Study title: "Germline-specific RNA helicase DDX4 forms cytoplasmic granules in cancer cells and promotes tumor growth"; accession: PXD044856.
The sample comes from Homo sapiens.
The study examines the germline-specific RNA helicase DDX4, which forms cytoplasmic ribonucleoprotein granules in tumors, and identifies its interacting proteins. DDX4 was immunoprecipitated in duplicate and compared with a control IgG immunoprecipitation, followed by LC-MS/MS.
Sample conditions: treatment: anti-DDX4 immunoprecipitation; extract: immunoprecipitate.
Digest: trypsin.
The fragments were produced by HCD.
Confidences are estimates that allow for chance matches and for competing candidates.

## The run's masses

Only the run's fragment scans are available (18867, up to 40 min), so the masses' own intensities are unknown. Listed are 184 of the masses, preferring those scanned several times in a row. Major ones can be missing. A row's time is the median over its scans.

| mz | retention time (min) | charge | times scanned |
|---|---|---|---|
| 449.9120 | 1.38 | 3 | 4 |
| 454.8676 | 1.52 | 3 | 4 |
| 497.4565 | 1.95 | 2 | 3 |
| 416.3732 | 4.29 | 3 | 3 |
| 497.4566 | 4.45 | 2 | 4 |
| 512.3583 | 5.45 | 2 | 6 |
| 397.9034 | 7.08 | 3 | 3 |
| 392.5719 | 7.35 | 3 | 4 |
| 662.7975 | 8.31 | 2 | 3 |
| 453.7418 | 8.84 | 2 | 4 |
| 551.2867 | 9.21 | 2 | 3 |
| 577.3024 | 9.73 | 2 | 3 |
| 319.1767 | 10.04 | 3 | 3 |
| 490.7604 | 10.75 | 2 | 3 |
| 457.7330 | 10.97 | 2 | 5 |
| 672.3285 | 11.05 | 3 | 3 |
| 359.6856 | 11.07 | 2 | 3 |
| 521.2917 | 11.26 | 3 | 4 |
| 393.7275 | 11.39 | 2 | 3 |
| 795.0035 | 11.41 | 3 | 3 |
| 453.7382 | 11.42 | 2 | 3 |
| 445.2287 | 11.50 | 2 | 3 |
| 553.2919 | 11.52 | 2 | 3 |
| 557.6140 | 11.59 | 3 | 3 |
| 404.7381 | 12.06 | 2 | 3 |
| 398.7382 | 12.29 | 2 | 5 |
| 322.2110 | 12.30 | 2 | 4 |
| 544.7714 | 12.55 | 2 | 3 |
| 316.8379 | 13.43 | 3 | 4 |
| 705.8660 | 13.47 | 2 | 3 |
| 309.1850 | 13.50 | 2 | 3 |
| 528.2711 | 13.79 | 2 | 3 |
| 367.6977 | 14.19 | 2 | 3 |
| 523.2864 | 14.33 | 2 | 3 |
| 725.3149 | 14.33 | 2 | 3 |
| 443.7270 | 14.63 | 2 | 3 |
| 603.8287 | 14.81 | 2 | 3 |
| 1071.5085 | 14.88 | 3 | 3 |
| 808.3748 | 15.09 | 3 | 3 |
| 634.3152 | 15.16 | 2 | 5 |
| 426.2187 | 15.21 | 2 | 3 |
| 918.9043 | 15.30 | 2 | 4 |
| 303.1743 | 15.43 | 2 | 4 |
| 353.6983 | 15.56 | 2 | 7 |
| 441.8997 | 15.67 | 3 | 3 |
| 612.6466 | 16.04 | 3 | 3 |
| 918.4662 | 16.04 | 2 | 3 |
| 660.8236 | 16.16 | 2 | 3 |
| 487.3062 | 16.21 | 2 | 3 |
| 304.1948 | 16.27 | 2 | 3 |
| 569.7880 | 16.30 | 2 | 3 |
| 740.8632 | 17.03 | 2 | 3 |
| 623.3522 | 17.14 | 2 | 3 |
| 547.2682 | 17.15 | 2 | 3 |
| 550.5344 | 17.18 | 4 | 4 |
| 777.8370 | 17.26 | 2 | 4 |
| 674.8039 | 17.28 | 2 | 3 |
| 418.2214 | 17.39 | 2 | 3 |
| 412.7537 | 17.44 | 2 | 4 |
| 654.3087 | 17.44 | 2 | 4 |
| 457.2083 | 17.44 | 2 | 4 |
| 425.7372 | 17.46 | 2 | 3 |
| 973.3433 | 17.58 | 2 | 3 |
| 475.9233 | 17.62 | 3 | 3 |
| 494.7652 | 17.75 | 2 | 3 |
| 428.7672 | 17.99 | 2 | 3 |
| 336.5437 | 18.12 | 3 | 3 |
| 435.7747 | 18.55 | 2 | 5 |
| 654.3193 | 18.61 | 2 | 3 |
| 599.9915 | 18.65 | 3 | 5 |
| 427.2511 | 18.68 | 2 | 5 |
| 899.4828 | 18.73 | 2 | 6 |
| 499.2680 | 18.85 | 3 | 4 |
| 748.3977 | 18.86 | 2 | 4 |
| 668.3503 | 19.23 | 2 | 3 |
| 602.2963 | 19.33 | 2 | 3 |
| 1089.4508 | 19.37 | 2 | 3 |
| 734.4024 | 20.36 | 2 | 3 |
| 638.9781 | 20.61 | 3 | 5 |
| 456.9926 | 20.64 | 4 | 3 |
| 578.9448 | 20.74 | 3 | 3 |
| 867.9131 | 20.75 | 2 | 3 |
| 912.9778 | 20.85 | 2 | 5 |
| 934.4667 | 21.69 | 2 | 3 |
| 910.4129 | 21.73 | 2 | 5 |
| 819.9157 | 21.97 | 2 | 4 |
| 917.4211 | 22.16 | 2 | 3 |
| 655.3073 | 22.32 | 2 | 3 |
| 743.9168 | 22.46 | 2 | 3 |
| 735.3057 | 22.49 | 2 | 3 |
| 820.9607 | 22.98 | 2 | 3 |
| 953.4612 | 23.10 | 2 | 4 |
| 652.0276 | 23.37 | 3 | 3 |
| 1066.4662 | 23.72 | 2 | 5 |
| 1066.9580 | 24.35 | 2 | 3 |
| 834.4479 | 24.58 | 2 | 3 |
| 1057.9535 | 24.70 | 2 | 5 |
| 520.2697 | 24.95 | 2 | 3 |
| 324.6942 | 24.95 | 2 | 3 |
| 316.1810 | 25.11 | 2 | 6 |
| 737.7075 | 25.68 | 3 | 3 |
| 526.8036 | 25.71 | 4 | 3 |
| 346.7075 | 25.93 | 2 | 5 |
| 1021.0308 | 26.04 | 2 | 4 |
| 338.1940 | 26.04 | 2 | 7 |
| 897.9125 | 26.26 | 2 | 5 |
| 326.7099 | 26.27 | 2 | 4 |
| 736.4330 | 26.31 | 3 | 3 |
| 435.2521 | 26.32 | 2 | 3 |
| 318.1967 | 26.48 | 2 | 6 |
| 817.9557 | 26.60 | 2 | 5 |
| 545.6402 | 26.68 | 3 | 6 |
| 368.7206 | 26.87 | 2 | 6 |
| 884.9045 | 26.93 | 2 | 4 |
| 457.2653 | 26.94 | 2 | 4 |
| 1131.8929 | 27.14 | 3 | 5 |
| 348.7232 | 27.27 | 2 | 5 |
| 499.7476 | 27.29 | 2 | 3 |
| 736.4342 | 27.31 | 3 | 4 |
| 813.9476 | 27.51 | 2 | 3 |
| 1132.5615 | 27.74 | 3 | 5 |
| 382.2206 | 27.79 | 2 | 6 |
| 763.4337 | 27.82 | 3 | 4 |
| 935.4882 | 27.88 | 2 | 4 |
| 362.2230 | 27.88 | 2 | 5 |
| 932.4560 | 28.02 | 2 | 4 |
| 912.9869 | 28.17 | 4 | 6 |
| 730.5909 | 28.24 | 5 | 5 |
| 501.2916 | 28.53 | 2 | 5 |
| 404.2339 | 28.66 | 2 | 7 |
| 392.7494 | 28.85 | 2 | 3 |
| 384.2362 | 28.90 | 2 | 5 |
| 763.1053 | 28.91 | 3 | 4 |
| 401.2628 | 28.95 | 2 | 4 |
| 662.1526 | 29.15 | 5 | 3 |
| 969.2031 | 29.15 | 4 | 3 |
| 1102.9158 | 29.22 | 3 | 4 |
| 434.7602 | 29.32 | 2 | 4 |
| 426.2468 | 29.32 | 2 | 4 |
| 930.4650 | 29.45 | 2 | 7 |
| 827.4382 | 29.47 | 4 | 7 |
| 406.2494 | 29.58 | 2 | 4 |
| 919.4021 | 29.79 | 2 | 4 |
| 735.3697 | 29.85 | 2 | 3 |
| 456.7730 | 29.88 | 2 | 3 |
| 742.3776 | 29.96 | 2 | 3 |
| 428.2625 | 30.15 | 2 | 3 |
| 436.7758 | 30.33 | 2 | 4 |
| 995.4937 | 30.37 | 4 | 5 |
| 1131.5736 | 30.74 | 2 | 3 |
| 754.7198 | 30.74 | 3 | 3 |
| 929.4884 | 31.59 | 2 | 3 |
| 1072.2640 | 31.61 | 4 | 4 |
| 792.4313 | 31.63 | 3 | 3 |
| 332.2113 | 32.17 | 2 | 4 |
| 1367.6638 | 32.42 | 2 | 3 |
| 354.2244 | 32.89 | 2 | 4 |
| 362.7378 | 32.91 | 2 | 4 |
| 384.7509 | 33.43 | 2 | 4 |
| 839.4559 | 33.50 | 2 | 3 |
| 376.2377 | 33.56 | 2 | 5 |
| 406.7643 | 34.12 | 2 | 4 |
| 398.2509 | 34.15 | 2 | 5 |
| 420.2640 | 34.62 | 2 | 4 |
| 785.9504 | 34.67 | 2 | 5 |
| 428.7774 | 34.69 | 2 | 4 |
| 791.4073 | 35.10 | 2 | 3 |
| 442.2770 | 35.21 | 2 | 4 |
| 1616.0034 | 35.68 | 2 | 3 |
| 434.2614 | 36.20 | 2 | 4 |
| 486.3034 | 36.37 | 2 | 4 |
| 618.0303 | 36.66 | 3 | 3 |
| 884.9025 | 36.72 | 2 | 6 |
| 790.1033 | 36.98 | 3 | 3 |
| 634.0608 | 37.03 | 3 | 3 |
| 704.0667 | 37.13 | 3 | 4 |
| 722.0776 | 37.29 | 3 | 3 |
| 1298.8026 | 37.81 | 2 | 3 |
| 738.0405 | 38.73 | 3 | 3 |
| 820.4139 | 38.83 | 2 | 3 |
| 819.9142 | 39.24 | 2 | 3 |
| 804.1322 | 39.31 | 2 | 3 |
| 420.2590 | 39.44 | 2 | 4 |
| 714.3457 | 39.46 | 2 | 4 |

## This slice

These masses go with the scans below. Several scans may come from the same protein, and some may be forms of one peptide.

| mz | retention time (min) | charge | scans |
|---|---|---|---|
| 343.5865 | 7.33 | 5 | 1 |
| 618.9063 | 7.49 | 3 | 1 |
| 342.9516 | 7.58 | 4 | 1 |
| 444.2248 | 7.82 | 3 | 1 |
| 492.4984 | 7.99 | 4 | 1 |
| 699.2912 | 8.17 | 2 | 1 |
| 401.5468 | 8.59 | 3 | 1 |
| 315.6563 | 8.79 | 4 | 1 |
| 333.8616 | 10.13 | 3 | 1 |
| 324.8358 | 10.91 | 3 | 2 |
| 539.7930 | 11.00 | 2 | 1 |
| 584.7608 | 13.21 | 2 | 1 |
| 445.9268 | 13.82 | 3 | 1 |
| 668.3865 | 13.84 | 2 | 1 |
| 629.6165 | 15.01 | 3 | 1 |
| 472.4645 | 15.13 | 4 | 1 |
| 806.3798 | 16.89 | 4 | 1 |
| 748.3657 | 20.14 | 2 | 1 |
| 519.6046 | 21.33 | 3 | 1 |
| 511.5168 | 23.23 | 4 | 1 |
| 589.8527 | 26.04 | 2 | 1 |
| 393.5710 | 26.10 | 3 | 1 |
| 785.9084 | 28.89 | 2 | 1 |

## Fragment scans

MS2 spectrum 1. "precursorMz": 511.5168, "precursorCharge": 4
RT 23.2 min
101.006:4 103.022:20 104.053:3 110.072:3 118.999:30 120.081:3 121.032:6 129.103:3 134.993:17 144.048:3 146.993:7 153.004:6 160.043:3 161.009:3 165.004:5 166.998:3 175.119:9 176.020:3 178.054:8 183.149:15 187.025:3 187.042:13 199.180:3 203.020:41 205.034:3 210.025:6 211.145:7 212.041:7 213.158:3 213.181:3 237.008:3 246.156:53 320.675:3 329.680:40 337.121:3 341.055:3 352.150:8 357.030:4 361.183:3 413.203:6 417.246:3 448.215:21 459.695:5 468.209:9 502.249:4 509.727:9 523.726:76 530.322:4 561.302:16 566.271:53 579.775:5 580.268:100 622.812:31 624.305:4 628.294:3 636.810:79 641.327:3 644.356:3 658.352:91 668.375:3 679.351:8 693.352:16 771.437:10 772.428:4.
ID: C(cam)RRDDGTGQLLLPLSDAR
How sure: very high
Close rivals: none in contention
Fragment matches:
580.268 → b10^2
658.352 → y6
636.810 → b11^2
523.726 → b9^2
246.156 → y2
329.680 → y6^2
448.215 → y4
693.352 → b12^2
561.302 → y5
183.149 → internal LP-28
771.437 → y7
175.119 → y1
352.150 → b5^2
211.145 → internal LP
413.203 → internal PLSD
459.695 → b8^2
641.327 → y6-17
320.675 → y6-18^2
361.183 → y3
628.294 → b11-17^2

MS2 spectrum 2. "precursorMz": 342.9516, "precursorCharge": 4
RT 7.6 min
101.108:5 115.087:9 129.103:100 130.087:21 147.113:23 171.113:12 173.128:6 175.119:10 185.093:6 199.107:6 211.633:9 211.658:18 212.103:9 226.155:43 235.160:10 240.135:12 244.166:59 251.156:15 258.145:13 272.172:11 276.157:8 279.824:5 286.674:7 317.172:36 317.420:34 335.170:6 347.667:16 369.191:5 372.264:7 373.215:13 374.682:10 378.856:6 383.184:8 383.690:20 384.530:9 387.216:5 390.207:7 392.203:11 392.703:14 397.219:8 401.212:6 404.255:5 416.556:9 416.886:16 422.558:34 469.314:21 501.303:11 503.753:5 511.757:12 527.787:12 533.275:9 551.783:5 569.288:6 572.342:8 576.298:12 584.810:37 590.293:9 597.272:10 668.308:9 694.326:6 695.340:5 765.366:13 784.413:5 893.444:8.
ID: KGKPSSDTVPKPK
How sure: high
Close rivals: none in contention
Fragment matches:
129.103 → y1-18
244.166 → y2
226.155 → y2-18
147.113 → y1
469.314 → y4
130.087 → y1-17
392.203 → b8-18^2
235.160 → y4^2
372.264 → y3
401.212 → b8^2
101.108 → a1

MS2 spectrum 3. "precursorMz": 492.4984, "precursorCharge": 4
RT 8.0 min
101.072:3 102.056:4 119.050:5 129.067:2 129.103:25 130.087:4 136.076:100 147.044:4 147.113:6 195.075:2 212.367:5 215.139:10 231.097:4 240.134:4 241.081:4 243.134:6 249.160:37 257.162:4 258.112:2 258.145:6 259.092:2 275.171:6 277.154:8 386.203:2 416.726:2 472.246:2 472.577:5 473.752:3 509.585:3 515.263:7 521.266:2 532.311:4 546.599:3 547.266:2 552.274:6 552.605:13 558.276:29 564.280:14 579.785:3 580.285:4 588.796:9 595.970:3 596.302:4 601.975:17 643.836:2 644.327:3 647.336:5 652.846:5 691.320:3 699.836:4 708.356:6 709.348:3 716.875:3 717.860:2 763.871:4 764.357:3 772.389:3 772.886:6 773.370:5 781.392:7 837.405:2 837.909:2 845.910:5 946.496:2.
ID: KQAGPAS(ph)VPLRTEEEFK
How sure: high
Close rivals: none in contention
Fragment matches:
129.103 → y1-18
277.154 → b6^2
515.263 → b10^2
772.886 → b14^2
147.113 → y1
552.274 → y4
708.356 → b13^2
472.577 → b13^3
130.087 → y1-17
240.134 → b2-17
257.162 → b2
699.836 → b13-17^2
102.056 → imm. E
763.871 → b14-18^2
764.357 → y6-18
101.072 → imm. Q
547.266 → y14^3
837.909 → b15^2 iso1
643.836 → b12^2
837.405 → b15^2

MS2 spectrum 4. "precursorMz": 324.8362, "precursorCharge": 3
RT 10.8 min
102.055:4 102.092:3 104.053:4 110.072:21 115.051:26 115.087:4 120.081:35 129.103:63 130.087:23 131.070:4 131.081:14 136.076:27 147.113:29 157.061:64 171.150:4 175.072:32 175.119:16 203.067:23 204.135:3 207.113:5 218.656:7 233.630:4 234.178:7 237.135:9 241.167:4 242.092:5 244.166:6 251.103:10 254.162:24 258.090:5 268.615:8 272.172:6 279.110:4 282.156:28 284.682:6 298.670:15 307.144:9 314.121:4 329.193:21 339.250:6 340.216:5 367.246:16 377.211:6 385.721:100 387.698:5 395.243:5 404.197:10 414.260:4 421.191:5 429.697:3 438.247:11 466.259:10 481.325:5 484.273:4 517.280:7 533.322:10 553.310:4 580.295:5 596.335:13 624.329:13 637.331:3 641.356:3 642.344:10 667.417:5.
ID: SDPRLPC(cam)K
How sure: very high
Close rivals: none in contention
Fragment matches:
385.721 → y6^2
129.103 → y1-18
175.072 → a2
147.113 → y1
203.067 → b2
130.087 → y1-17
367.246 → internal PRL
624.329 → internal PRLPC(cam)
404.197 → y3
307.144 → y2
517.280 → y4
377.211 → y6-17^2

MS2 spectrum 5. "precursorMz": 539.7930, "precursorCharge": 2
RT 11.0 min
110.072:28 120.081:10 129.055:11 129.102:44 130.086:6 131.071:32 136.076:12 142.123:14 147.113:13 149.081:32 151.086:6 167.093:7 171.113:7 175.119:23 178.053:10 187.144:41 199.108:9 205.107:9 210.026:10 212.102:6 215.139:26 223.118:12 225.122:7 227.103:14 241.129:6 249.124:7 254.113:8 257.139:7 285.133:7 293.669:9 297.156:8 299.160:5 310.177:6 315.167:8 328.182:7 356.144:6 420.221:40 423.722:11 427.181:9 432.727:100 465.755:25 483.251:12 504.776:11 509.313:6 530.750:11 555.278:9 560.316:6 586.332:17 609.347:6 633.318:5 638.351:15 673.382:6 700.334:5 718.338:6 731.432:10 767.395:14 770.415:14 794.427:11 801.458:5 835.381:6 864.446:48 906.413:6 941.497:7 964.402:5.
ID: ITPEEAKYK
How sure: very high
Close rivals: none in contention
Fragment matches:
432.727 → y7^2
864.446 → y7
129.102 → y1-18
187.144 → a2
215.139 → b2
638.351 → y5
767.395 → y6
147.113 → y1
136.076 → imm. Y
483.251 → y8^2
423.722 → y7-18^2
427.181 → internal PEEA
555.278 → internal PEEAK
718.338 → internal PEEAKY
356.144 → internal PEE
310.177 → y2
509.313 → y4
130.086 → y1-17

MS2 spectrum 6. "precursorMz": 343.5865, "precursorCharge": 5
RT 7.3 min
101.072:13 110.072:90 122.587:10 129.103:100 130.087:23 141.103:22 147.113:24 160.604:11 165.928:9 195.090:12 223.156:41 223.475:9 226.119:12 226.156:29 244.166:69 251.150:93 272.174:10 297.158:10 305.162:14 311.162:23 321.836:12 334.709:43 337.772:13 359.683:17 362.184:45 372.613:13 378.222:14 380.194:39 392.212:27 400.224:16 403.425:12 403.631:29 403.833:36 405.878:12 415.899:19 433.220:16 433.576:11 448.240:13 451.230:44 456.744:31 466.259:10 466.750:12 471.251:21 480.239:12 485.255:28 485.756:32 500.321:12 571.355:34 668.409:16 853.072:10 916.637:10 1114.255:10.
ID: HLEAADKGHSPAQKPK
How sure: very high
Close rivals: none in contention
Fragment matches:
129.103 → y1-18
251.150 → b2
110.072 → imm. H
244.166 → y2
362.184 → b3-18
451.230 → b4
334.709 → y6^2
223.156 → a2
380.194 → b3
571.355 → y5
226.156 → y2-18
147.113 → y1
130.087 → y1-17
433.220 → b4-18
668.409 → y6
378.222 → y7^2
101.072 → imm. Q
480.239 → b9^2
500.321 → y4
195.090 → internal GH
466.750 → y9-17^2
226.119 → b4^2
297.158 → internal PAQ
466.259 → y9-18^2
122.587 → y2^2
223.475 → y6^3

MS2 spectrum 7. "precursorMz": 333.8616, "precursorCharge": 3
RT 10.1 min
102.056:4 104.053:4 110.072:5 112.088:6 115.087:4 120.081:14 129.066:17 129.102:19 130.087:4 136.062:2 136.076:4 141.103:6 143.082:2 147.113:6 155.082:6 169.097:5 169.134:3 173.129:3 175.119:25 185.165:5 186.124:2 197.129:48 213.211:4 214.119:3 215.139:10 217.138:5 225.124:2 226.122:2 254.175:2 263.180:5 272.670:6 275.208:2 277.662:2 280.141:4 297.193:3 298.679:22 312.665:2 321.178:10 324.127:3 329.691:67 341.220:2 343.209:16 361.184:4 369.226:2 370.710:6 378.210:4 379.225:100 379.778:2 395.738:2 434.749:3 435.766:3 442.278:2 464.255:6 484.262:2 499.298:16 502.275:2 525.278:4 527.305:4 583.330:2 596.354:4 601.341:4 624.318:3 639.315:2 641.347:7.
ID: EIVNNVRR
How sure: very high
Close rivals: none in contention
Fragment matches:
379.225 → y6^2
329.691 → y5^2
175.119 → y1
215.139 → a2
321.178 → y5-17^2
641.347 → y5-17
272.670 → y4^2
370.710 → y6-17^2
112.088 → imm. R-17
527.305 → y4-17
102.056 → a1
435.766 → y7^2
214.119 → internal VN
186.124 → internal VN-28
225.124 → b2-18
484.262 → internal NNVR

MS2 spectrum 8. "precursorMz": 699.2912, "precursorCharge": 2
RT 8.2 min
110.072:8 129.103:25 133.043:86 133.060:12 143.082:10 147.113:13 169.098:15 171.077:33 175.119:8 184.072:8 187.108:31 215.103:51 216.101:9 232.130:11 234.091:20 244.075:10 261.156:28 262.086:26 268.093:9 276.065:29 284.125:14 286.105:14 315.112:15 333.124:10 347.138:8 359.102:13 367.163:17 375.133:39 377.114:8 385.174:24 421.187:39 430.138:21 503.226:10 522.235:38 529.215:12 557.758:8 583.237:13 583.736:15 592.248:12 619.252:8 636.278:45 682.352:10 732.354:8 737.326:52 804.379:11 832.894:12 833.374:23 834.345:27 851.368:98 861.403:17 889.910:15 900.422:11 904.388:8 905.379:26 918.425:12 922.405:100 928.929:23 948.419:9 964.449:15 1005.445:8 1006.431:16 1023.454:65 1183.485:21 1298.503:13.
ID: VDC(cam)TANTNTC(cam)NK
How sure: very high
Close rivals: none in contention
Fragment matches:
922.405 → y8
851.368 → y7
133.043 → imm. C(cam)
1023.454 → y9
737.326 → y6
215.103 → b2
636.278 → y5
421.187 → y3
375.133 → b3
522.235 → y4
187.108 → a2
276.065 → internal DC(cam)
261.156 → y2
834.345 → y7-17
262.086 → internal C(cam)T
905.379 → y8-17
129.103 → y1-18
1183.485 → y10
234.091 → internal C(cam)T-28
1006.431 → y9-17
315.112 → internal C(cam)TA-18
583.736 → y10-17^2
359.102 → internal DC(cam)T-18
583.237 → y10-18^2
147.113 → y1
1298.503 → y11
592.248 → y10^2
244.075 → internal C(cam)T-18
503.226 → y9-18^2
333.124 → internal C(cam)TA
904.388 → y8-18
619.252 → y5-17
347.138 → a3
377.114 → internal DC(cam)T
1005.445 → y9-18

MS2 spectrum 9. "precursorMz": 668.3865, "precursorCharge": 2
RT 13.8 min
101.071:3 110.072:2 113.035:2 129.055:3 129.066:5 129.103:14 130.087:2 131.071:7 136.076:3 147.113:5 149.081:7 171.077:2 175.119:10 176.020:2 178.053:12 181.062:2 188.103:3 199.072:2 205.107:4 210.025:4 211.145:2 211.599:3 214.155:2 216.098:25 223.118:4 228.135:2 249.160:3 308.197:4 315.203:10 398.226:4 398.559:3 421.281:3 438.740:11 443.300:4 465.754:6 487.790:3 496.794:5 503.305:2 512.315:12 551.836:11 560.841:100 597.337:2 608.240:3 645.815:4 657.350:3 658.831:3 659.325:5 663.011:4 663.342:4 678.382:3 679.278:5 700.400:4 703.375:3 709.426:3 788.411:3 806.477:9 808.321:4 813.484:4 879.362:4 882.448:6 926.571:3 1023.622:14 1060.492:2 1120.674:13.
ID: TNPPLIQEKPAK
How sure: very high
Close rivals: none in contention
Fragment matches:
560.841 → y10^2
216.098 → b2
129.103 → y1-18
1023.622 → y9
1120.674 → y10
512.315 → y9^2
551.836 → y10-18^2
315.203 → y3
147.113 → y1
813.484 → y7
443.300 → y4
700.400 → y6
308.197 → internal PPL
678.382 → internal PPLIQE
421.281 → internal PPLI
926.571 → y8
709.426 → internal PLIQEK
101.071 → imm. Q
188.103 → a2
199.072 → b2-17
130.087 → y1-17
211.145 → internal PL
503.305 → y9-18^2

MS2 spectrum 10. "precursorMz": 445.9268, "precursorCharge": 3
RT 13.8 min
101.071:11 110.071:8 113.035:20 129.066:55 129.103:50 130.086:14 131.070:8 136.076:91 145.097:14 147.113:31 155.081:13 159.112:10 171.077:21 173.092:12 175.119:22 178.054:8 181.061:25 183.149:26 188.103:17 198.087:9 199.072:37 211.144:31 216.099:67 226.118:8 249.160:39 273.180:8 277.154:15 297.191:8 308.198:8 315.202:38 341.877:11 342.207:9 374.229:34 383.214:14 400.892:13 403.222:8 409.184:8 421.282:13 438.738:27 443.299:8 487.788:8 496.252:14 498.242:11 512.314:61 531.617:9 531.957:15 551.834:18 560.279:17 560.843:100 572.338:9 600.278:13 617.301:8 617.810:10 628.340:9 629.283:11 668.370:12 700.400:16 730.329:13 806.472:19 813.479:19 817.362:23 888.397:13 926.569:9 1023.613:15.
The same neutral mass as scan 9, in a different charge state and at about the same time. The peaks in common include that scan's y3, y4, y6, y7, y8, y9, y9^2 and y10^2.
ID: TNPPLIQEKPAK
How sure: very high
Close rivals: none in contention
Fragment matches:
560.843 → y10^2
216.099 → b2
512.314 → y9^2
129.103 → y1-18
315.202 → y3
199.072 → b2-17
374.229 → y10^3
147.113 → y1
813.479 → y7
551.834 → y10-18^2
188.103 → a2
700.400 → y6
1023.613 → y9
130.086 → y1-17
421.282 → internal PPLI
101.071 → imm. Q
341.877 → y9^3
198.087 → b2-18
572.338 → y5
926.569 → y8
443.299 → y4
297.191 → y3-18
308.198 → internal PPL
Probable second peptide in the scan: YLATASTMDHAR (3+), giving y1 175.119, b2 277.154, y3 383.214, y4 498.242, y5 629.283, y6 730.329, y7 817.362, y8 888.397

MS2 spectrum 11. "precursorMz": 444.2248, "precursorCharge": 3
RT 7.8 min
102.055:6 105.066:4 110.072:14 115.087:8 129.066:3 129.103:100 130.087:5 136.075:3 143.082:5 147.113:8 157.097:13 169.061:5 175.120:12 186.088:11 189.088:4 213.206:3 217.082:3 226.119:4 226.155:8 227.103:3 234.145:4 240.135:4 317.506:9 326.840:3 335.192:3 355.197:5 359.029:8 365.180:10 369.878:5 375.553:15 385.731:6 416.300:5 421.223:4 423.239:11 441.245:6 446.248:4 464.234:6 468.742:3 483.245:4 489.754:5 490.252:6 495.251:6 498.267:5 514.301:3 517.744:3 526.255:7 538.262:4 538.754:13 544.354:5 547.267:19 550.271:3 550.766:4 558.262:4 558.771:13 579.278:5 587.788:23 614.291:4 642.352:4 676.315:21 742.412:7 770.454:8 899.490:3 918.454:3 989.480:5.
ID: GVGQANKPDETSK
How sure: very high
Close rivals: none in contention
Fragment matches:
129.103 → a2
587.788 → y11^2
676.315 → y6
157.097 → b2
147.113 → y1
495.251 → y9^2
102.055 → imm. E
464.234 → y4
989.480 → y9
579.278 → y11-17^2
130.087 → y1-17
550.766 → y10-17^2
234.145 → y2
918.454 → y8
335.192 → y3
550.271 → y10-18^2

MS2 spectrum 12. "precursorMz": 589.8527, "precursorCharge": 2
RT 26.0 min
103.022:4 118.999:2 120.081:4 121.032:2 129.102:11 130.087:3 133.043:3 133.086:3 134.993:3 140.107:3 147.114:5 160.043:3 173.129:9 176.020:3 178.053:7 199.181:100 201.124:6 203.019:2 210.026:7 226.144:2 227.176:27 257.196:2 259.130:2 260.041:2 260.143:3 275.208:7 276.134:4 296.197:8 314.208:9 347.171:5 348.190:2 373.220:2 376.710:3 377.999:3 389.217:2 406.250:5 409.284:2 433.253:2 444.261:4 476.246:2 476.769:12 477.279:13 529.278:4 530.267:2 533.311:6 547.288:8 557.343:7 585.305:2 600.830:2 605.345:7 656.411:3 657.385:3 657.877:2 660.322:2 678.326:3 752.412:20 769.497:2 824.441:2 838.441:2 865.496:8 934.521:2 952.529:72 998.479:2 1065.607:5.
ID: LISLFQAMKK
How sure: very high
Close rivals: none in contention
Fragment matches:
199.181 → a2
952.529 → y8
227.176 → b2
752.412 → y6
476.769 → y8^2
129.102 → y1-18
173.129 → internal IS-28
314.208 → b3
296.197 → b3-18
865.496 → y7
605.345 → y5
275.208 → y2
533.311 → y9^2
201.124 → internal IS
406.250 → y3
147.114 → y1
1065.607 → y9
347.171 → internal FQA
276.134 → internal FQ
120.081 → imm. F
130.087 → y1-17
260.143 → internal MK
376.710 → y6^2
934.521 → y8-18
348.190 → internal SLF
389.217 → internal LFQ
257.196 → y2-18
433.253 → y7^2
409.284 → b4-18

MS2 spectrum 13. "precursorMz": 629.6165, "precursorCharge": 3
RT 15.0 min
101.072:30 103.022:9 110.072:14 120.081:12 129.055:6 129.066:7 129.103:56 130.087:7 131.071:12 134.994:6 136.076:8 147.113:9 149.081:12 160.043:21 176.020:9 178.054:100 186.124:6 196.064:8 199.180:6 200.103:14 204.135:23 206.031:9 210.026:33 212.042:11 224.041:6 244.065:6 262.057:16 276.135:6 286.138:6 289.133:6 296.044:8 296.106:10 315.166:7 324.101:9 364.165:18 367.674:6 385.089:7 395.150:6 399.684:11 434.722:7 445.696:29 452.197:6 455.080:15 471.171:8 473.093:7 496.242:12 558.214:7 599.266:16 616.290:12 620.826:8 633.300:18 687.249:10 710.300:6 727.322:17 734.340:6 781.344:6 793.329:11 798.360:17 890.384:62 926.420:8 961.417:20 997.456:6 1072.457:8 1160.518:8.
ID: KC(cam)YFQAQAPC(cam)HYEGK
How sure: very high
Close rivals: none in contention
Fragment matches:
890.384 → y7
129.103 → y1-18
101.072 → imm. Q
445.696 → y7^2
204.135 → y2
961.417 → y8
364.165 → b5^2
633.300 → y5
798.360 → b6
727.322 → b5
599.266 → b4
110.072 → imm. H
200.103 → internal QA
120.081 → imm. F
496.242 → y4
793.329 → y6
399.684 → b6^2
296.106 → internal C(cam)Y-28
324.101 → internal C(cam)Y
147.113 → y1
926.420 → b7
136.076 → imm. Y
1072.457 → y9-17
471.171 → internal C(cam)YF
1160.518 → y10
315.166 → y3-18
558.214 → internal PC(cam)HY
130.087 → y1-17
276.135 → internal FQ
395.150 → internal PC(cam)H
289.133 → b2
186.124 → y2-18
997.456 → b8
452.197 → b3
710.300 → b5-17

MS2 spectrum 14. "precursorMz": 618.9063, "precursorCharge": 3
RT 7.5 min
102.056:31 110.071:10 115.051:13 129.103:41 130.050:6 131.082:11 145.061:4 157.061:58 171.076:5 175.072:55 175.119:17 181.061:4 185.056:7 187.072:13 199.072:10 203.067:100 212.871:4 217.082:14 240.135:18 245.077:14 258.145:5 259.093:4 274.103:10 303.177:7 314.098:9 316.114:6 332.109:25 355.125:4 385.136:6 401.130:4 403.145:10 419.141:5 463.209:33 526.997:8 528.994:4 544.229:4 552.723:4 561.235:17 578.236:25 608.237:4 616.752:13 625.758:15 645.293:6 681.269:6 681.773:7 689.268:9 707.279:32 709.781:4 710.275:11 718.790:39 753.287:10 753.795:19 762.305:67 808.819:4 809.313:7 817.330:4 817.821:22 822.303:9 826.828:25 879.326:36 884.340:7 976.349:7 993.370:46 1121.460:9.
ID: SDESGEEKNGDEDC(cam)QR
How sure: very high
Close rivals: none in contention
Fragment matches:
203.067 → b2
762.305 → y13^2
175.072 → a2
993.370 → y8
718.790 → y12^2
879.326 → y7
463.209 → y3
707.279 → y5
102.056 → imm. E
826.828 → y14^2
578.236 → y4
332.109 → b3
817.821 → y14-18^2
753.795 → y13-17^2
240.135 → internal EK-18
561.235 → y9^2
175.119 → y1
625.758 → y10^2
245.077 → internal DE
217.082 → internal ES
187.072 → internal GE
616.752 → y10-18^2
710.275 → y12-17^2
199.072 → internal ES-18
274.103 → internal ESG
403.145 → y6-17^2
1121.460 → y9
314.098 → b3-18
822.303 → y6
689.268 → y5-18
976.349 → y8-17
884.340 → y15^2
185.056 → b2-18
303.177 → y2
681.773 → y11-18^2 iso1
681.269 → y11-18^2
316.114 → internal GEE
419.141 → b4
258.145 → internal EK
709.781 → y12-18^2
259.093 → internal EE
145.061 → internal SG
552.723 → y9-17^2
401.130 → b4-18

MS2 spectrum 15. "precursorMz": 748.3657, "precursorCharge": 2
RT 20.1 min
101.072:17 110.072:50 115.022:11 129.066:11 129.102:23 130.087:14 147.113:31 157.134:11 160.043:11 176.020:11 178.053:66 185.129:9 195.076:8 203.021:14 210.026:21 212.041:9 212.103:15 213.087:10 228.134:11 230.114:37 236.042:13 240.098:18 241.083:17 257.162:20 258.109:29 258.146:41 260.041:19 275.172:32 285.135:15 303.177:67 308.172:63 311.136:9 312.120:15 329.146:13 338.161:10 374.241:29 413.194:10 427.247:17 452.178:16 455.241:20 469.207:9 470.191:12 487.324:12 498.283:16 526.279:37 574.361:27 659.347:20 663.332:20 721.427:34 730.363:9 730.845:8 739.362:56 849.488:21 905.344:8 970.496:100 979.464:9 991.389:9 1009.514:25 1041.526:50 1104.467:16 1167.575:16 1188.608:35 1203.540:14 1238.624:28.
ID: QEAGTC(cam)QFSLVQK
How sure: very high
Close rivals: none in contention
Fragment matches:
739.362 → parent-18^2
258.146 → y2-17
230.114 → a2
721.427 → y6
275.172 → y2
147.113 → y1
374.241 → y3
258.109 → b2
1238.624 → y11
574.361 → y5
1009.514 → y8
129.102 → y1-18
849.488 → y7
257.162 → y2-18
240.098 → b2-18
101.072 → a1
241.083 → b2-17
1167.575 → y10
312.120 → b3-17
130.087 → y1-17
1203.540 → b11-18
329.146 → b3
487.324 → y4
470.191 → b5-17
129.066 → internal AG
228.134 → internal VQ
311.136 → b3-18
991.389 → b9-18
469.207 → b5-18
905.344 → b8-17
Probable second peptide in the scan: LGHFAPVDAVADQR (2+), giving y2 303.177, b3 308.172, b4 455.241, b5 526.279, y6 659.347, y9 970.496, y11 1188.608

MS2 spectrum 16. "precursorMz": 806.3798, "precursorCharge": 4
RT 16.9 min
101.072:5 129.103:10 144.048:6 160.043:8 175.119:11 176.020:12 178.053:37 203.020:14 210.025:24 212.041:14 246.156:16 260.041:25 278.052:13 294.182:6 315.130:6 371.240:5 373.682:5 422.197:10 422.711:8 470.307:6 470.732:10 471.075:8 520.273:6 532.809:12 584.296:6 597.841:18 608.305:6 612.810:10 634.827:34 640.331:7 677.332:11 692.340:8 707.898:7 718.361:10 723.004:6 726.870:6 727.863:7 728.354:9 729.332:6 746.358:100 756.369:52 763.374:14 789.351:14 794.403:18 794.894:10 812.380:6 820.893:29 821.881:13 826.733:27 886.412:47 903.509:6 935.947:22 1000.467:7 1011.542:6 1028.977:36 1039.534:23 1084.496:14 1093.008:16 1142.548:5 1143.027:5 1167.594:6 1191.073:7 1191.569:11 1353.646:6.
ID: unknown

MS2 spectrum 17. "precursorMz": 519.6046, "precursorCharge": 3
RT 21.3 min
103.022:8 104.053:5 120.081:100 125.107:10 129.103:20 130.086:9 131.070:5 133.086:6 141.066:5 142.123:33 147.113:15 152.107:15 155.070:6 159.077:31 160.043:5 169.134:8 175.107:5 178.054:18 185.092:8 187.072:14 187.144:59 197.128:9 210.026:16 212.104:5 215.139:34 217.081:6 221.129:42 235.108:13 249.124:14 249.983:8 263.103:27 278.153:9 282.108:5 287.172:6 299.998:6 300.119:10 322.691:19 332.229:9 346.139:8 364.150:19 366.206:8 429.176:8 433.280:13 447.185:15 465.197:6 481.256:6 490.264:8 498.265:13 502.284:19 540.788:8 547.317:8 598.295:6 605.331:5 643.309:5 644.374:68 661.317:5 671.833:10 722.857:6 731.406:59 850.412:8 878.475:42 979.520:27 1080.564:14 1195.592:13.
ID: LTFDTTFSPNTGKK
How sure: very high
Close rivals: none in contention
Fragment matches:
120.081 → imm. F
644.374 → y6
731.406 → y7
187.144 → a2
878.475 → y8
221.129 → internal TF-28
215.139 → b2
159.077 → internal TG
263.103 → internal FD
979.520 → y9
129.103 → y1-18
322.691 → y6^2
364.150 → internal TFD
147.113 → y1
249.124 → internal TF
1080.564 → y10
433.280 → y4
1195.592 → y11
498.265 → internal PNTGK
235.108 → internal FS
671.833 → y12^2
332.229 → y3
130.086 → y1-17
197.128 → b2-18
185.092 → internal SP
346.139 → internal TFD-18
366.206 → y7^2
490.264 → y9^2
540.788 → y10^2
547.317 → y5
598.295 → y11^2
217.081 → internal DT
465.197 → internal TFDT
481.256 → y9-18^2
287.172 → internal TGK
212.104 → internal PN
661.317 → b6-18
141.066 → internal TG-18

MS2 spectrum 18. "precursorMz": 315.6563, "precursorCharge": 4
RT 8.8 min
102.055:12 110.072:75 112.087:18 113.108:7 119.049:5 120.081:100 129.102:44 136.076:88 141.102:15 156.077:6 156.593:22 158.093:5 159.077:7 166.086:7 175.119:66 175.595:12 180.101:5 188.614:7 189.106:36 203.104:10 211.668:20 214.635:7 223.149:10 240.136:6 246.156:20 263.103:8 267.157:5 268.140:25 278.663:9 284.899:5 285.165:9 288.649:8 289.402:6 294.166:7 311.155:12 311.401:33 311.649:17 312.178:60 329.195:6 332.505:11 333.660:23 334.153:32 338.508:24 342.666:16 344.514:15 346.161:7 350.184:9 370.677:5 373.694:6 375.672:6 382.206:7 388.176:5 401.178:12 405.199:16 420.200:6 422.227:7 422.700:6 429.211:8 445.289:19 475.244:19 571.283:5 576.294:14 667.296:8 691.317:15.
ID: QRHFDTYHR
How sure: very high
Close rivals: none in contention
Fragment matches:
120.081 → imm. F
136.076 → imm. Y
110.072 → imm. H
175.119 → y1
312.178 → y2
311.401 → parent-17^4
334.153 → b5-17^2
268.140 → b2-17
333.660 → b5-18^2
156.593 → y2^2
475.244 → y3
112.087 → imm. R-17
311.649 → parent-17^4 iso1
342.666 → b5^2
405.199 → b3-17
691.317 → y5
576.294 → y4
311.155 → parent-18^4
203.104 → b3-17^2
285.165 → b2
288.649 → y4^2
667.296 → b5-17
263.103 → internal FD
422.227 → b3
346.161 → y5^2
294.166 → y2-18
267.157 → b2-18
158.093 → y1-17

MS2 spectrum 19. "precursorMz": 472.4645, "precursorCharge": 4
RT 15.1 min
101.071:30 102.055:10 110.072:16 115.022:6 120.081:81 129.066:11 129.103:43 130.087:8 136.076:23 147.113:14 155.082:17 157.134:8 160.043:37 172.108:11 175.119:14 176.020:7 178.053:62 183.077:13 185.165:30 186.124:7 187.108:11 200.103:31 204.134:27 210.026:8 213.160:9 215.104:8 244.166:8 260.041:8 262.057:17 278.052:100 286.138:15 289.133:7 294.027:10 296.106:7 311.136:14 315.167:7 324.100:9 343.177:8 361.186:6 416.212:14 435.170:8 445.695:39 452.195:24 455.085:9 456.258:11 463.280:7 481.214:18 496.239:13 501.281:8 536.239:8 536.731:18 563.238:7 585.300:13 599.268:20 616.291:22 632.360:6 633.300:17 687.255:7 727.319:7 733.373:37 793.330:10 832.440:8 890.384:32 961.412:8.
The same neutral mass as scan 13, in a different charge state and at about the same time. The peaks in common include scan 13's y1, y2, y4, y5, y6, y7, y7^2 and y8.
ID: KC(cam)YFQAQAPC(cam)HYEGK
How sure: very high
Close rivals: none in contention
Fragment matches:
120.081 → imm. F
129.103 → y1-18
445.695 → y7^2
890.384 → y7
101.071 → imm. Q
204.134 → y2
452.195 → b3
136.076 → imm. Y
599.268 → b4
481.214 → y8^2
536.731 → y9-17^2
633.300 → y5
110.072 → imm. H
147.113 → y1
496.239 → y4
187.108 → y2-17
793.330 → y6
102.055 → imm. E
130.087 → y1-17
435.170 → b3-17
536.239 → y9-18^2
961.412 → y8
289.133 → b2
727.319 → b5
315.167 → y3-18
687.255 → internal PC(cam)HYE
186.124 → y2-18

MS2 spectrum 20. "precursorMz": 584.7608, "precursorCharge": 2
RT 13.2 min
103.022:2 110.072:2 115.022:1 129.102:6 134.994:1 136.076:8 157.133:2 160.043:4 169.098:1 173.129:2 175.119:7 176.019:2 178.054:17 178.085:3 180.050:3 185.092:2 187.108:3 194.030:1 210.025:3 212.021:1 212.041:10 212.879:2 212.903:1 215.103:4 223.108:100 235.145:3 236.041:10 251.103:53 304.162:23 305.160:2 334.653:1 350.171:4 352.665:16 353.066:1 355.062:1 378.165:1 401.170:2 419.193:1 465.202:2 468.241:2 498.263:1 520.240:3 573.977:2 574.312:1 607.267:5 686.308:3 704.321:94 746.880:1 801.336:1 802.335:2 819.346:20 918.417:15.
ID: SYVDPSTDER
How sure: very high
Close rivals: none in contention
Fragment matches:
223.108 → a2
704.321 → y6
251.103 → b2
304.162 → y2
819.346 → y7
352.665 → y6^2
918.417 → y8
136.076 → imm. Y
175.119 → y1
607.267 → y5
215.103 → internal VD
350.171 → b3
686.308 → y6-18
520.240 → y4
187.108 → internal VD-28
401.170 → internal DPST
185.092 → internal PS
465.202 → b4
419.193 → y3
378.165 → internal YVD
801.336 → y7-18

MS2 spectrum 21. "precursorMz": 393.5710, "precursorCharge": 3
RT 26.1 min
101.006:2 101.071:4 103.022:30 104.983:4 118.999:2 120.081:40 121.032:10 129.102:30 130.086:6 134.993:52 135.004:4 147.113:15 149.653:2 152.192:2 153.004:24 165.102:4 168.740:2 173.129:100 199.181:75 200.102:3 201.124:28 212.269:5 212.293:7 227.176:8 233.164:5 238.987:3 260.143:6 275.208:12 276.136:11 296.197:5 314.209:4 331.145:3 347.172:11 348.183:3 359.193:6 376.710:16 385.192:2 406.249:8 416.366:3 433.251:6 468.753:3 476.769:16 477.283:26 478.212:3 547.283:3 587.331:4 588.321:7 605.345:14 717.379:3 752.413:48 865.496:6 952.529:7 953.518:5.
The same neutral mass as scan 12, at another charge and at about the same time. Recurring here: that scan's y3, y5, y6, y6^2, y7, y7^2, y8 and y8^2.
ID: LISLFQAMKK
How sure: very high
Close rivals: none in contention
Fragment matches:
173.129 → internal IS-28
199.181 → a2
752.413 → y6
120.081 → imm. F
129.102 → y1-18
201.124 → internal IS
477.283 → y4
476.769 → y8^2
376.710 → y6^2
147.113 → y1
605.345 → y5
275.208 → y2
347.172 → internal FQA
276.136 → internal FQ
227.176 → b2
406.249 → y3
588.321 → y5-17
952.529 → y8
260.143 → internal MK
433.251 → y7^2
130.086 → y1-17
865.496 → y7
296.197 → b3-18
314.209 → b3
101.071 → imm. Q
478.212 → internal FQAM
200.102 → internal QA
331.145 → internal QAM

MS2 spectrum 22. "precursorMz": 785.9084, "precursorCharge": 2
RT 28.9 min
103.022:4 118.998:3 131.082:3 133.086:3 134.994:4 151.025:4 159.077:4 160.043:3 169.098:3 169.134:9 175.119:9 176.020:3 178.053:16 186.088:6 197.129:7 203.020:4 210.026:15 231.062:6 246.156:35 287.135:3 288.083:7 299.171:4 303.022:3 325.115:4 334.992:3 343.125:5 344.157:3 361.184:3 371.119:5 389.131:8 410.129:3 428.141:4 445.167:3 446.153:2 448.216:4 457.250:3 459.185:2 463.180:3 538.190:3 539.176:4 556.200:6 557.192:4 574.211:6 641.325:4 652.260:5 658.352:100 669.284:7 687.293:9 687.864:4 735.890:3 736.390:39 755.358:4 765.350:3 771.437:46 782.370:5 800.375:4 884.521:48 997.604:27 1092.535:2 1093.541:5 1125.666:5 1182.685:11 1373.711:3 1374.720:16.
Compared with scan 1, the neutral mass is about 472.24 Da lighter. Recurring here: that scan's y1, y2, y3, y4, y6 and y7.
ID: DDGTGQLLLPLSDAR
How sure: very high
Close rivals: none in contention
Fragment matches:
658.352 → y6
884.521 → y8
771.437 → y7
246.156 → y2
997.604 → y9
1182.685 → y11
687.293 → b7
175.119 → y1
389.131 → b4
669.284 → b7-18
288.083 → b3
231.062 → b2
556.200 → b6-18
186.088 → internal GQ
574.211 → b6
1125.666 → y10
371.119 → b4-18
782.370 → b8-18
800.375 → b8
641.325 → y6-17
428.141 → b5-18
448.216 → y4
299.171 → internal GQL
159.077 → internal GT
361.184 → y3
287.135 → internal TGQ
131.082 → internal GT-28
344.157 → y3-17
446.153 → b5

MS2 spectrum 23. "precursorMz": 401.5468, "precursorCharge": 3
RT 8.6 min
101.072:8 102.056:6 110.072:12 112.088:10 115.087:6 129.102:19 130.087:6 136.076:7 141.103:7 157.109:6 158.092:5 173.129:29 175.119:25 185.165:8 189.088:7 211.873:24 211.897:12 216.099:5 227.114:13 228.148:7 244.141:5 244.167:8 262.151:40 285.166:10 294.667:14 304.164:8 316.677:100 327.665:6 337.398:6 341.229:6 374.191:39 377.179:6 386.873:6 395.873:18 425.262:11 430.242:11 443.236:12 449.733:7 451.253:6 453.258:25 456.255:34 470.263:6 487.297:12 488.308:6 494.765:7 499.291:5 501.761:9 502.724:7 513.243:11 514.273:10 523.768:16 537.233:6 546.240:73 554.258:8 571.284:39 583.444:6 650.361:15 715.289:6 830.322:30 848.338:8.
ID: RALDDTARER
How sure: very high
Close rivals: none in contention
Fragment matches:
316.677 → y5^2
571.284 → b5
374.191 → y6^2
456.255 → b4
175.119 → y1
395.873 → parent-17^3
523.768 → y9^2
443.236 → y3-17
112.088 → imm. R-17
514.273 → y4-17
304.164 → y2
554.258 → b5-17
228.148 → b2
341.229 → b3
327.665 → b6-18^2
102.056 → imm. E
157.109 → y1-18
158.092 → y1-17

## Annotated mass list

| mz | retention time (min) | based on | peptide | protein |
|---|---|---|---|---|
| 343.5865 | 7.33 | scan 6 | HLEAADKGHSPAQKPK | ZNF638 |
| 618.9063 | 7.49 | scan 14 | SDESGEEKNGDEDC(cam)QR | LARP1 |
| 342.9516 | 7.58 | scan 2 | KGKPSSDTVPKPK | TOP2B |
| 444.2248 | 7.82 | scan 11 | GVGQANKPDETSK | ZNF638 |
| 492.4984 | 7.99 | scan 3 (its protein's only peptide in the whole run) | KQAGPAS(ph)VPLRTEEEFK | PDIA3 (rests on one peptide) |
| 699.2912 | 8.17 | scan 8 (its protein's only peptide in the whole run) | VDC(cam)TANTNTC(cam)NK | PDIA3 (rests on one peptide) |
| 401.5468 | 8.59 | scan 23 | RALDDTARER | LMNB1 |
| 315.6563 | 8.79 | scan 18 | QRHFDTYHR | PKP2 |
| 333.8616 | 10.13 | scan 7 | EIVNNVRR | TOP2B |
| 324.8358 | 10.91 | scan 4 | SDPRLPC(cam)K | MSMP |
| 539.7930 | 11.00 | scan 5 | ITPEEAKYK | RPS4X |
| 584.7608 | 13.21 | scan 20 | SYVDPSTDER | PLEC |
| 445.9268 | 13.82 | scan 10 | TNPPLIQEKPAK | EIF4G2 |
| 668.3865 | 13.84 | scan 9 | TNPPLIQEKPAK | EIF4G2 |
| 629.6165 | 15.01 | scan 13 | KC(cam)YFQAQAPC(cam)HYEGK | MSMP |
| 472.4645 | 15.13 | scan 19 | KC(cam)YFQAQAPC(cam)HYEGK | MSMP |
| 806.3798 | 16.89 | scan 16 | no label | - |
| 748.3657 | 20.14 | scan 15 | QEAGTC(cam)QFSLVQK | MSMP |
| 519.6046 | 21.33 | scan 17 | LTFDTTFSPNTGKK | VDAC2 |
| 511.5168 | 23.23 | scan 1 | C(cam)RRDDGTGQLLLPLSDAR | PLEC |
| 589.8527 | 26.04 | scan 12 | LISLFQAMKK | PLEC |
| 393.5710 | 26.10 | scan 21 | LISLFQAMKK | PLEC |
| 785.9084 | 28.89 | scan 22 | DDGTGQLLLPLSDAR | PLEC |

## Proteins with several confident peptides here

- Scans 1, 12, 20, 21 and 22: 4 peptides of Plectin (PLEC, Q15149). These scans cover residues 3982-3991, 4001-4018 and 4159-4168 of its 4684 residues.
- Scans 2 and 7: 2 peptides of DNA topoisomerase 2-beta (TOP2B, Q02880). These scans cover residues 892-899 and 1496-1508 of its 1626 residues.
- Scans 3 and 8: 2 peptides of Protein disulfide-isomerase A3 (PDIA3, P30101). These scans cover residues 83-94 and 130-146 of its 505 residues.
- Scans 4, 13, 15 and 19: 3 peptides of Prostate-associated microseminoprotein (MSMP, Q1L6U9). These scans cover residues 37-51 and 95-115 of its 139 residues.
- Scans 6 and 11: 2 peptides of Zinc finger protein 638 (ZNF638, Q14966). These scans cover residues 596-611 and 1366-1378 of its 1978 residues.